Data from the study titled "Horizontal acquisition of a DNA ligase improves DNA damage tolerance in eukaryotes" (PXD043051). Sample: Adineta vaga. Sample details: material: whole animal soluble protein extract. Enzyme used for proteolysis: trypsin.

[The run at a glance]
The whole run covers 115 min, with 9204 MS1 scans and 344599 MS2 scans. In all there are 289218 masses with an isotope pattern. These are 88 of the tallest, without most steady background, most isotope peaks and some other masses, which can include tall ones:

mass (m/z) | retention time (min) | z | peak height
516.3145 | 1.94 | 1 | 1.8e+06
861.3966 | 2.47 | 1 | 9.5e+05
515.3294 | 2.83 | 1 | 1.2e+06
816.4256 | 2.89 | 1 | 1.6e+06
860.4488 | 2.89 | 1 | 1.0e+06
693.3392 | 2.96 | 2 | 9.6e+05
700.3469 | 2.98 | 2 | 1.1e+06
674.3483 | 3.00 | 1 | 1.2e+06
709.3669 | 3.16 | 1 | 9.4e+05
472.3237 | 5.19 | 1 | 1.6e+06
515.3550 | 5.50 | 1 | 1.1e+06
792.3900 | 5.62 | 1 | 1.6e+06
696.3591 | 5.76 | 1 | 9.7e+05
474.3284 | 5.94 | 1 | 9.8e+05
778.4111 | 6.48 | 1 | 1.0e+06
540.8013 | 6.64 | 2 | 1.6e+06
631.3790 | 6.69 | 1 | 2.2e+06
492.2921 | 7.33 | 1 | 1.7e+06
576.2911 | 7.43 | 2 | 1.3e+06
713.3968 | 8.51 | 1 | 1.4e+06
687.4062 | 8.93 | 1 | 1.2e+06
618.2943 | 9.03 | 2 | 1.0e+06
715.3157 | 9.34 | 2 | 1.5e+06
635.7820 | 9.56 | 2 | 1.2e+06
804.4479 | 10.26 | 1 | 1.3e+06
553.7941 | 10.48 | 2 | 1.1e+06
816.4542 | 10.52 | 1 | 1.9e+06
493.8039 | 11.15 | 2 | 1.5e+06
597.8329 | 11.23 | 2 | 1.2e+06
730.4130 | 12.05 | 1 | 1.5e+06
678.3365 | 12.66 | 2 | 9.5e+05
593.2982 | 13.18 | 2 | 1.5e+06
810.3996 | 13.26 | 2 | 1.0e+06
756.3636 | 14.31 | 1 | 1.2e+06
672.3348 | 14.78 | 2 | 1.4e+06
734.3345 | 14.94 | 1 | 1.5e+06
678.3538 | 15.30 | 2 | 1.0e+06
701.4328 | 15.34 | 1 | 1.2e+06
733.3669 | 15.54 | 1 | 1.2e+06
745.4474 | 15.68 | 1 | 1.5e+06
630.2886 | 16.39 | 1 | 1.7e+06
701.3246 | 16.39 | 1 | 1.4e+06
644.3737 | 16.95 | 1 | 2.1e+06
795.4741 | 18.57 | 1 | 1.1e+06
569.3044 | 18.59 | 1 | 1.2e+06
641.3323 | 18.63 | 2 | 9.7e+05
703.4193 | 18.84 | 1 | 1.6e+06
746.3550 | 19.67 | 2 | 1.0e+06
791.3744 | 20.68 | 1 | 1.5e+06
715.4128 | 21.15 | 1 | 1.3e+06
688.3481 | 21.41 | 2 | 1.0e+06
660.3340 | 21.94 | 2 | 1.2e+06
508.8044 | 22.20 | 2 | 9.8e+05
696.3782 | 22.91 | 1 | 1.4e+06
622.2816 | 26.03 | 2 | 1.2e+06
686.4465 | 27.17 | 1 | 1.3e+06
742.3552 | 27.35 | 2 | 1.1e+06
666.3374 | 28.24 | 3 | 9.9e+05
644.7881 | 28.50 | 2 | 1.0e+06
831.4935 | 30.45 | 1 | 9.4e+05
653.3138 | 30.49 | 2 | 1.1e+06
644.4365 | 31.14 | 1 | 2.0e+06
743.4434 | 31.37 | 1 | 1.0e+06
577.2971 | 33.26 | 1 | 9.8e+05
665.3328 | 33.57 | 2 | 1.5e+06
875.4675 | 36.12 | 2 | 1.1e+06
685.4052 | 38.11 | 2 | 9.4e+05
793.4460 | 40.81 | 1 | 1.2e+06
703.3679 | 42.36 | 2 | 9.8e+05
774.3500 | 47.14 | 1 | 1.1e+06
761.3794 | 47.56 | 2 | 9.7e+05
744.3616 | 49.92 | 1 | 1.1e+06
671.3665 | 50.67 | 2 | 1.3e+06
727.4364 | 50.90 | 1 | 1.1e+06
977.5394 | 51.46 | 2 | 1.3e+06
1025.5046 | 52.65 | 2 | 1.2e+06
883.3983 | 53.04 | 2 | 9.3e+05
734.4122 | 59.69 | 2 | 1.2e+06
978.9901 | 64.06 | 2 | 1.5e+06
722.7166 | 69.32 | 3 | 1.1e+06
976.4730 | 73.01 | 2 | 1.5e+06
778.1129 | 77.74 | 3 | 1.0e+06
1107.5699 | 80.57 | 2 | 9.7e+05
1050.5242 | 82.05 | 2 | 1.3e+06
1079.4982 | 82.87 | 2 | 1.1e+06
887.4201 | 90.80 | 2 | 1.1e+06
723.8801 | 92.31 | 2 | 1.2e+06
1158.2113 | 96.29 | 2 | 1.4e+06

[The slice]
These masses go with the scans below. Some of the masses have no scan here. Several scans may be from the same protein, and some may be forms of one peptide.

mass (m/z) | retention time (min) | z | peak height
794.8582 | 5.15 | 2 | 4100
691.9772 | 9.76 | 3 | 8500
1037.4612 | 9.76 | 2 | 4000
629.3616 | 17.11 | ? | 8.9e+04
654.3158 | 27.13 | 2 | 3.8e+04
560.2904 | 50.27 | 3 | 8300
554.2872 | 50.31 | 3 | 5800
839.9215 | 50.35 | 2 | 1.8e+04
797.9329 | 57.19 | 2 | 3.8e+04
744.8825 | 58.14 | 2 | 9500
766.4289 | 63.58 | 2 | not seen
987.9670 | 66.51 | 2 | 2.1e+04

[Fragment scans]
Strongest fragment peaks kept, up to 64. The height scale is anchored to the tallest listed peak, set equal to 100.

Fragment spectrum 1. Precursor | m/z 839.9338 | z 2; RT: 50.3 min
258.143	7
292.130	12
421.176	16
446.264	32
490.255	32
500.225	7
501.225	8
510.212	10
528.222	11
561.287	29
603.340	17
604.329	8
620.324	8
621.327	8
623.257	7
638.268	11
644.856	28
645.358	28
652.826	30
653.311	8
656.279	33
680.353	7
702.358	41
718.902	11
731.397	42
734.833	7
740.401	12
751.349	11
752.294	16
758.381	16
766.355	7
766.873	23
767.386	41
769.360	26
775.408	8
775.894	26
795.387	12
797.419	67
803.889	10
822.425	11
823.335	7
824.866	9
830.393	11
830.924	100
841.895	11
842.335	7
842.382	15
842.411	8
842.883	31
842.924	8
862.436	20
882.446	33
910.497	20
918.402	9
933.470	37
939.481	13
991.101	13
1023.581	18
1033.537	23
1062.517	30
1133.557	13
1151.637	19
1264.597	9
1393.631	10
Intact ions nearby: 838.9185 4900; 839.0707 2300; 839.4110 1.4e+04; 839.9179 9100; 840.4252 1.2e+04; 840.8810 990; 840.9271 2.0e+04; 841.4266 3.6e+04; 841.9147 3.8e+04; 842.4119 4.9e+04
Peak annotations:
490.26 → y4
603.34 → y5 +L
740.40 → y6 +H
797.42 → y7 +G
910.50 → y8 +L
1023.58 → y9 +L
1151.64 → y10 +Q
644.86 → y11^2 +H
775.41 → y13^2 +NF
528.22 → b4
656.28 → b5 +Q
769.36 → b6 +L
882.45 → b7 +L
939.48 → b8 +G
652.83 → b11^2 +HLD
702.36 → b12^2 +V
766.87 → b13^2 +E
258.14 → y2-H2O
510.21 → b4-H2O
638.27 → b5-H2O
751.35 → b6-H2O
500.23 → a4
830.92 → precursor-H2O^2
645.36 → y11^2+i
Possible sequences:
  ENFHQLLGHLDVEK 99%

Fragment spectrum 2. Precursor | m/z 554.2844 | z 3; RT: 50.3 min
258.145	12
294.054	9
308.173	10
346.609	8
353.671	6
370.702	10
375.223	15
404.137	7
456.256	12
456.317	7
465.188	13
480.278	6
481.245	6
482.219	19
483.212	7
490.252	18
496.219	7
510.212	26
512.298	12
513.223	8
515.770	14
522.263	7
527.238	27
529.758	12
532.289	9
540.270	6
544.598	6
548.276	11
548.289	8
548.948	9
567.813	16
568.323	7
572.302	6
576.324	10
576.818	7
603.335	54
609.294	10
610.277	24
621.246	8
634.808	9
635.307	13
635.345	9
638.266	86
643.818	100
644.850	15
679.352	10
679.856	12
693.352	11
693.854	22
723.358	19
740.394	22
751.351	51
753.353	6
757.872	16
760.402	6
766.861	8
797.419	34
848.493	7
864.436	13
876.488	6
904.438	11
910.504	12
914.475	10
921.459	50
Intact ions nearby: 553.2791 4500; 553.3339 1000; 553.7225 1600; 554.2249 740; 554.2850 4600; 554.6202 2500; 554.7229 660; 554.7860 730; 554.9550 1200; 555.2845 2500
Against scan 1, the neutral mass is about 18.02 Da lighter. Shared peaks include that scan's y4, y5, y6, y7, y8 and y11^2. Shifted by that mass: scan 1's b4 to 510.21, b5 to 638.27, b6 to 751.35, b7 to 864.44, b8 to 921.46.
Peak annotations:
375.22 → y3 +VEK
490.25 → y4 +D
603.34 → y5 +L
740.39 → y6 +H
370.70 → y6^2
797.42 → y7 +G
910.50 → y8 +L
512.30 → y9^2 +L
576.32 → y10^2 +Q
644.85 → y11^2 +H
510.21 → b4
638.27 → b5 +Q
751.35 → b6 +L
864.44 → b7 +L
921.46 → b8 +G
529.76 → b9^2 +H
643.82 → b11^2 +LD
693.35 → b12^2 +V
757.87 → b13^2 +E
258.15 → y2-H2O
723.36 → y6-NH3
567.81 → y10-NH3^2
621.25 → b5-NH3
904.44 → b8-NH3
634.81 → b11-H2O^2
635.31 → b11-NH3^2
482.22 → a4
610.28 → a5
548.29 → precursor-H2O^3
308.17 → LGH internal
527.24 → NFHQ internal
Possible sequences:
  [Glu->pyro-Glu]-ENFHQLLGHLDVEK 75%

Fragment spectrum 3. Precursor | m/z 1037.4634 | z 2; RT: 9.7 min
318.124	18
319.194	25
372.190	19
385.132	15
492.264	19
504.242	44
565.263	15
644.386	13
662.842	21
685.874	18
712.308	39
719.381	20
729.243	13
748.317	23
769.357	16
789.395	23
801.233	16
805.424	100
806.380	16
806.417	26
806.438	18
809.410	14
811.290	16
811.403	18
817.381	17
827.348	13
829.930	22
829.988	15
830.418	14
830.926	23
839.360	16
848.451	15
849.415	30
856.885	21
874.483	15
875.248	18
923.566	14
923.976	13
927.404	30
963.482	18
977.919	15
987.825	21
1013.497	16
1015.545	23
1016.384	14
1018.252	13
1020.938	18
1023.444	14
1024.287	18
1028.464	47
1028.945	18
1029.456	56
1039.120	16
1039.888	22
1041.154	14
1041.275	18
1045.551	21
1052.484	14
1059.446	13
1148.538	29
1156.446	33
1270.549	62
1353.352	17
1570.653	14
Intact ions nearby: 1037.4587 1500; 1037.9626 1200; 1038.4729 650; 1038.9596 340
Peak annotations:
504.24 → y4
719.38 → y6 +SK
712.31 → b6
927.40 → b8 +NT
1570.65 → b14
565.26 → b5-H2O
1028.46 → precursor-H2O^2
1028.95 → precursor-NH3^2
Possible sequences:
  HVVC[Carbamidomethyl]SENTPSDESKAEER 60%

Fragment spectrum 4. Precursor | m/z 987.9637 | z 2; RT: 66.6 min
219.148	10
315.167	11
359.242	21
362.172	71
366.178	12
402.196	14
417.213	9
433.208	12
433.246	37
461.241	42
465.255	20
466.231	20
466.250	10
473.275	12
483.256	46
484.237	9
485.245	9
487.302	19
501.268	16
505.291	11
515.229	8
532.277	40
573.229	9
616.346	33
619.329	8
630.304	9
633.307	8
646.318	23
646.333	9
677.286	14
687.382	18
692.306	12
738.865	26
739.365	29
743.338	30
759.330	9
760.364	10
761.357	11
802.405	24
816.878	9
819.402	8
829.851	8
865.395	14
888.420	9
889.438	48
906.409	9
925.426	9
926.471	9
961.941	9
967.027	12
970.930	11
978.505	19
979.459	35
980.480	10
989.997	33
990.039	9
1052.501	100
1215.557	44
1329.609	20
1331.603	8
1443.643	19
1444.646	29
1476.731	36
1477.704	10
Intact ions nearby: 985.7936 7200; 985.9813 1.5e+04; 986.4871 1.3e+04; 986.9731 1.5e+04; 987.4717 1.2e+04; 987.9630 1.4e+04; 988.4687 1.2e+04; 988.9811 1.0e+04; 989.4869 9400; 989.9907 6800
Peak annotations:
359.24 → y3 +LAR
487.30 → y4 +Q
616.35 → y5 +E
687.38 → y6 +A
802.41 → y7 +D
889.44 → y8 +S
1052.50 → y9 +Y
1215.56 → y10 +Y
1329.61 → y11 +N
1443.64 → y12 +N
362.17 → b3 +FVD
461.24 → b4 +V
532.28 → b5 +A
646.32 → b6 +N
760.36 → b7 +N
743.34 → b7-NH3
906.41 → b8-NH3
219.15 → a2
433.25 → a4
979.46 → precursor-NH3^2
1444.65 → y12+i
Possible sequences:
  FVDVANNYYSDAEQLAR 99%

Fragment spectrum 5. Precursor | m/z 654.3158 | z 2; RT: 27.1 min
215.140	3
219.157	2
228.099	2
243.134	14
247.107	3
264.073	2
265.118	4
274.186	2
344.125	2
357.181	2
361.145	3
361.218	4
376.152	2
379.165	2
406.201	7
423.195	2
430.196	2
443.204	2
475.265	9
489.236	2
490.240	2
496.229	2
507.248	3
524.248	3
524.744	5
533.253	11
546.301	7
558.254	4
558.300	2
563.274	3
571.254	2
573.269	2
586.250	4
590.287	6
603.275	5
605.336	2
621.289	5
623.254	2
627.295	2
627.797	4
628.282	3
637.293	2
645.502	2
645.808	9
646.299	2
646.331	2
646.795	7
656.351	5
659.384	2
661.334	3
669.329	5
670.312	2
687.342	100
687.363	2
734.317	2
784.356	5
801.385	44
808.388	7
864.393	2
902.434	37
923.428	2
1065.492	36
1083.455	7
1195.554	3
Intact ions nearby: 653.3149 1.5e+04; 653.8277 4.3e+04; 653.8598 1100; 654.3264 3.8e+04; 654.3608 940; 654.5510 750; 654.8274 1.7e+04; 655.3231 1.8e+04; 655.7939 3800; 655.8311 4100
Peak annotations:
274.19 → y2 +VR
361.22 → y3 +S
475.27 → y4 +N
590.29 → y5 +D
687.34 → y6 +P
801.39 → y7 +N
902.43 → y8 +T
1065.49 → y9 +Y
533.25 → y9^2
243.13 → b2 +LE
406.20 → b3 +Y
507.25 → b4 +T
621.29 → b5 +N
573.27 → y5-NH3
669.33 → y6-H2O
670.31 → y6-NH3
784.36 → y7-NH3
443.20 → y8-NH3^2
524.25 → y9-H2O^2
524.74 → y9-NH3^2
489.24 → b4-H2O
603.28 → b5-H2O
215.14 → a2
645.81 → precursor-NH3^2
247.11 → YT-H2O internal
265.12 → YT internal
379.17 → YTN internal
Possible sequences:
  LEYTNPDNSVR 99%

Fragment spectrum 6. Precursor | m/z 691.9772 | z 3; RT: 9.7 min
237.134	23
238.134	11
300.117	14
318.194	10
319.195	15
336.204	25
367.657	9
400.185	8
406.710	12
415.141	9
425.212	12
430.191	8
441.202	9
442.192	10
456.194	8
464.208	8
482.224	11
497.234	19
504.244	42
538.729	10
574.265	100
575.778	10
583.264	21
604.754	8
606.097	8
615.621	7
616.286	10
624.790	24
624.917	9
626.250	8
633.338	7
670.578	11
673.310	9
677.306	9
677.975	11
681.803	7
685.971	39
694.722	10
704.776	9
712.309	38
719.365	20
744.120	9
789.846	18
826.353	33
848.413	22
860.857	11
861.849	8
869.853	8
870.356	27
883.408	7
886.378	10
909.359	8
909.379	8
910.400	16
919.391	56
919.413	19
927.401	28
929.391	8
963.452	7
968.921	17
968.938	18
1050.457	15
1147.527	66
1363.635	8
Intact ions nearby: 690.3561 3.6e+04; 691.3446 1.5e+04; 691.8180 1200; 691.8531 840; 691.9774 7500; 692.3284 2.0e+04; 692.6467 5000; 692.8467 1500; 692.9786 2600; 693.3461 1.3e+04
Peak annotations:
504.24 → y4
719.37 → y6 +SK
848.41 → y7 +E
963.45 → y8 +D
482.22 → y8^2
1050.46 → y9 +S
1147.53 → y10 +P
574.27 → y10^2
624.79 → y11^2 +T
681.80 → y12^2 +N
789.85 → y14^2 +SE
869.85 → y15^2 +C[Carbamidomethyl]
919.39 → y16^2 +V
968.94 → y17^2 +V
237.13 → b2 +HV
336.20 → b3 +V
583.26 → b5 +C[Carbamidomethyl]S
712.31 → b6 +E
826.35 → b7 +N
927.40 → b8 +T
464.21 → b8^2
616.29 → y11-NH3^2
673.31 → y12-NH3^2
860.86 → y15-H2O^2
910.40 → y16-H2O^2
318.19 → b3-H2O
909.38 → b8-H2O
604.75 → b11-H2O^2
685.97 → precursor-H2O^3
300.12 → PSD internal
400.19 → NTPS internal
442.19 → ENTP internal
Possible sequences:
  HVVC[Carbamidomethyl]SENTPSDESKAEER 99%

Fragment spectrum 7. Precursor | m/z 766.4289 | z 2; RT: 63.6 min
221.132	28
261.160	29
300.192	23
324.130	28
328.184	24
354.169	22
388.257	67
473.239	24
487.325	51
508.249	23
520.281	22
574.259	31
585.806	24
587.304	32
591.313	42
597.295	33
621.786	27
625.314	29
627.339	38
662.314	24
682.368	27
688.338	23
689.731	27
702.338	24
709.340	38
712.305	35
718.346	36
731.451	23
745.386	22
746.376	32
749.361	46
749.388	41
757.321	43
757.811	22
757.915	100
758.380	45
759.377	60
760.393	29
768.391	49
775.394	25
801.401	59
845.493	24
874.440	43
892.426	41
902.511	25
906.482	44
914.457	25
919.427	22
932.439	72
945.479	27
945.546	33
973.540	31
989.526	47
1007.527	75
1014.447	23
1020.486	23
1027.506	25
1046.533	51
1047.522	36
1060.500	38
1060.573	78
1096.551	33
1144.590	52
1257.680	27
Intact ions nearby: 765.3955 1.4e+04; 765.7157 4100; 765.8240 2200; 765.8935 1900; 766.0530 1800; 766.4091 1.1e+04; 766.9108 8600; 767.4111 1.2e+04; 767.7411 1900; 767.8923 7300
Peak annotations:
388.26 → y3 +LQK
487.33 → y4 +V
731.45 → y6 +MI
945.55 → y8 +DV
1060.57 → y9 +D
587.30 → b5
702.34 → b6 +D
801.40 → b7 +V
932.44 → b8 +M
1144.59 → b10 +IV
1257.68 → b11 +L
1027.51 → b9-H2O
757.92 → precursor-NH3^2
Possible sequences:
  KTEIDDVMIVLQK 99%

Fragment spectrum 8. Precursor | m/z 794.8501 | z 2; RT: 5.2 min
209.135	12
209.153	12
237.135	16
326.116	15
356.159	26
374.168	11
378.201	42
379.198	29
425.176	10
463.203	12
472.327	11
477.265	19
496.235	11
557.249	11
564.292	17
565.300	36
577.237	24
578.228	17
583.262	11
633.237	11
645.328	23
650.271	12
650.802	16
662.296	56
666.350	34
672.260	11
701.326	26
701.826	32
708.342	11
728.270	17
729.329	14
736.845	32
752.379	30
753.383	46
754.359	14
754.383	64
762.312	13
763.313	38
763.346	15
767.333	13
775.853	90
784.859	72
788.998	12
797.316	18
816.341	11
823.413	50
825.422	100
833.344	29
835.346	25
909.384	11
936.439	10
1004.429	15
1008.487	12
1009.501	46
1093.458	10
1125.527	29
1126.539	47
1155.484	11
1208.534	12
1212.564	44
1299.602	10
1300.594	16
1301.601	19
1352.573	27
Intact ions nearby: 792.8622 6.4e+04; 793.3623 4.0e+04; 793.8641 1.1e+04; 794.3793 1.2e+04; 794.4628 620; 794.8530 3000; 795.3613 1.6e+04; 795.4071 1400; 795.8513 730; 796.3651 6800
Relative to scan 6, this peptide measures about 485.22 Da lighter. Shared peaks include scan 6's b2 and b5. Moved by the same mass: that scan's y10 to 662.30 (y6 here).
Peak annotations:
662.30 → y6
763.35 → y7 +T
1093.46 → y10 +SEN
1352.57 → y12 +VC[Carbamidomethyl]
237.14 → b2 +HV
496.24 → b4 +VC[Carbamidomethyl]
583.26 → b5 +S
909.38 → b8-H2O
Possible sequences:
  HVVC[Carbamidomethyl]SENTPSDESK 90%

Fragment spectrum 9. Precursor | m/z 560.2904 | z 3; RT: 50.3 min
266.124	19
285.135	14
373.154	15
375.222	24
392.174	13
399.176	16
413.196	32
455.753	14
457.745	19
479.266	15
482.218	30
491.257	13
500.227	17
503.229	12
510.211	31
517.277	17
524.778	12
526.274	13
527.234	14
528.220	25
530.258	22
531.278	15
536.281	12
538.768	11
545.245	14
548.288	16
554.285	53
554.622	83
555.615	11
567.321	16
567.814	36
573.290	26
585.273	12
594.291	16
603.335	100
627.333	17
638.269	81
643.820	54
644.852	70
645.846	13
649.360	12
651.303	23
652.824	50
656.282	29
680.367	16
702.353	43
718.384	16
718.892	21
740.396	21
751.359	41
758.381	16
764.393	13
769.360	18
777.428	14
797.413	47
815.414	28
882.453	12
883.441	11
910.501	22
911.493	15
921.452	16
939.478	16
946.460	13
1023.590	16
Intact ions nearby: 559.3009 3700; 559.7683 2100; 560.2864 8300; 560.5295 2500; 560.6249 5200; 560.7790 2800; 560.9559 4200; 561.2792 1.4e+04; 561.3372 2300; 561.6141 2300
Same neutral mass as scan 1, at another charge and at about the same time. Recurring here: that scan's b11^2, b12^2, y5, y6, y7, y8, y9 and y11^2.
Peak annotations:
375.22 → y3 +VEK
603.34 → y5 +LD
740.40 → y6 +H
797.41 → y7 +G
910.50 → y8 +L
455.75 → y8^2
1023.59 → y9 +L
644.85 → y11^2 +HQ
718.38 → y12^2 +F
517.28 → y13^3 +N
528.22 → b4
656.28 → b5 +Q
769.36 → b6 +L
882.45 → b7 +L
939.48 → b8 +G
538.77 → b9^2 +H
652.82 → b11^2 +LD
702.35 → b12^2 +V
567.32 → y10-H2O^2
567.81 → y10-NH3^2
373.15 → b3-H2O
510.21 → b4-H2O
638.27 → b5-H2O
751.36 → b6-H2O
921.45 → b8-H2O
530.26 → b9-NH3^2
643.82 → b11-H2O^2
500.23 → a4
554.29 → precursor-H2O^3
554.62 → precursor-NH3^3
266.12 → HQ internal
285.14 → FH internal
399.18 → NFH internal
413.20 → FHQ internal
526.27 → FHQL internal
527.23 → NFHQ internal
718.89 → y12^2+i
Possible sequences:
  ENFHQLLGHLDVEK 99%

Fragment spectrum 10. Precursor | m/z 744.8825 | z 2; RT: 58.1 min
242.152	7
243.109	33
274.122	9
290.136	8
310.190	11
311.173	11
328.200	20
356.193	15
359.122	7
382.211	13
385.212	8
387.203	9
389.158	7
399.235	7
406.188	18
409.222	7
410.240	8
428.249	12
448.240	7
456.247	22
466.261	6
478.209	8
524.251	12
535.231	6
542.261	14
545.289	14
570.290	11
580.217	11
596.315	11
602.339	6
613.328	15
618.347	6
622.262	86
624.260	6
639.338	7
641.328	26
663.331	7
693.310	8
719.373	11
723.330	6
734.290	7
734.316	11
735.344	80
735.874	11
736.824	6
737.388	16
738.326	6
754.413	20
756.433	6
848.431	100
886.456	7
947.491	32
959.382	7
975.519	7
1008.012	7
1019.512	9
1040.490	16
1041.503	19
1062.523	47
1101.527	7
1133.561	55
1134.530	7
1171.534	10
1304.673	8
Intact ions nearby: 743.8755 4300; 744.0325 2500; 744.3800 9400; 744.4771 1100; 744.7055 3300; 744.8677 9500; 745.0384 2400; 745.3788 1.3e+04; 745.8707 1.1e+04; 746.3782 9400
Peak annotations:
406.19 → y3 +C[Carbamidomethyl]AR
535.23 → y4 +E
622.26 → y5 +S
735.34 → y6 +I
848.43 → y7 +L
243.11 → b3 +GQG
641.33 → b7
754.41 → b8 +L
389.16 → y3-NH3
737.39 → b8-NH3
613.33 → a7
735.87 → precursor-H2O^2
356.19 → QGVA internal
Possible sequences:
  GQGVADLLISEC[Carbamidomethyl]AR 90%

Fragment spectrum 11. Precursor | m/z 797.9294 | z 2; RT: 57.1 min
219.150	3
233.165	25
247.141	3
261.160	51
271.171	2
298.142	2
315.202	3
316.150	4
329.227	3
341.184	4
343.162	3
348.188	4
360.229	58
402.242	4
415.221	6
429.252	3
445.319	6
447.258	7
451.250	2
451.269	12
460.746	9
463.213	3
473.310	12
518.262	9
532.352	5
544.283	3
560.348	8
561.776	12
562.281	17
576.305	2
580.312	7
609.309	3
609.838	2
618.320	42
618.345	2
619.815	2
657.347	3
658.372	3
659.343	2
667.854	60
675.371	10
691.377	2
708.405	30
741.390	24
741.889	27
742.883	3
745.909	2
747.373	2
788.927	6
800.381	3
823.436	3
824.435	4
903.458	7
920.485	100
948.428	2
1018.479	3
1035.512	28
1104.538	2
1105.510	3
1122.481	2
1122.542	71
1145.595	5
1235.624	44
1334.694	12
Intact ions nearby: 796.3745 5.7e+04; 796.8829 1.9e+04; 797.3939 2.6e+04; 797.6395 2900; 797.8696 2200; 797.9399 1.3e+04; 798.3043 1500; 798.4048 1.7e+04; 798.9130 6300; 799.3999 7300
Peak annotations: none
Possible sequences: not identified

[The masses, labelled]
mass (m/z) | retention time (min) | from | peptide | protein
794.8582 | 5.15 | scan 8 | HVVC[Carbamidomethyl]SENTPSDESK | a variant or close relative of Importin N-terminal domain-containing protein (A0A814HJE5)
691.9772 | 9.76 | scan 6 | HVVC[Carbamidomethyl]SENTPSDESKAEER | a variant or close relative of Importin N-terminal domain-containing protein (A0A814HJE5)
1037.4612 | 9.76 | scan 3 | HVVC[Carbamidomethyl]SENTPSDESKAEER (uncertain) | a variant or close relative of Importin N-terminal domain-containing protein (A0A814HJE5), if the peptide is right
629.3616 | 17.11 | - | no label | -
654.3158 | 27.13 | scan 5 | LEYTNPDNSVR | a variant or close relative of Importin N-terminal domain-containing protein (A0A814HJE5)
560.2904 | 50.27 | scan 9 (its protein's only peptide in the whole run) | ENFHQLLGHLDVEK | Dynein axonemal heavy chain 7 (A0A813ZFT3) (rests on one peptide)
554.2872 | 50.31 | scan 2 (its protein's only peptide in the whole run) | [Glu->pyro-Glu]-ENFHQLLGHLDVEK (uncertain) | Dynein axonemal heavy chain 7 (A0A813ZFT3), if the peptide is right (rests on one peptide)
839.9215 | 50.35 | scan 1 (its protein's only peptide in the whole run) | ENFHQLLGHLDVEK | Dynein axonemal heavy chain 7 (A0A813ZFT3) (rests on one peptide)
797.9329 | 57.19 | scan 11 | no label | -
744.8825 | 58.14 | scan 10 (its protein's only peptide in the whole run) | GQGVADLLISEC[Carbamidomethyl]AR | N-acetyltransferase domain-containing protein (A0A814Z6B5) (rests on one peptide)
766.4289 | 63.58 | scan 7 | KTEIDDVMIVLQK | a variant or close relative of Importin N-terminal domain-containing protein (A0A814HJE5)
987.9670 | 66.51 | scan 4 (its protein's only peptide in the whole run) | FVDVANNYYSDAEQLAR | FIP-RBD domain-containing protein (A0A818JRR8) (rests on one peptide)

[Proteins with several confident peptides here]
- Scans 5, 6, 7 and 8: 4 peptides of Importin N-terminal domain-containing protein (EDS130_LOCUS15384, A0A814HJE5, Adineta ricciae) or of its close relatives. Scan 3 may belong here too.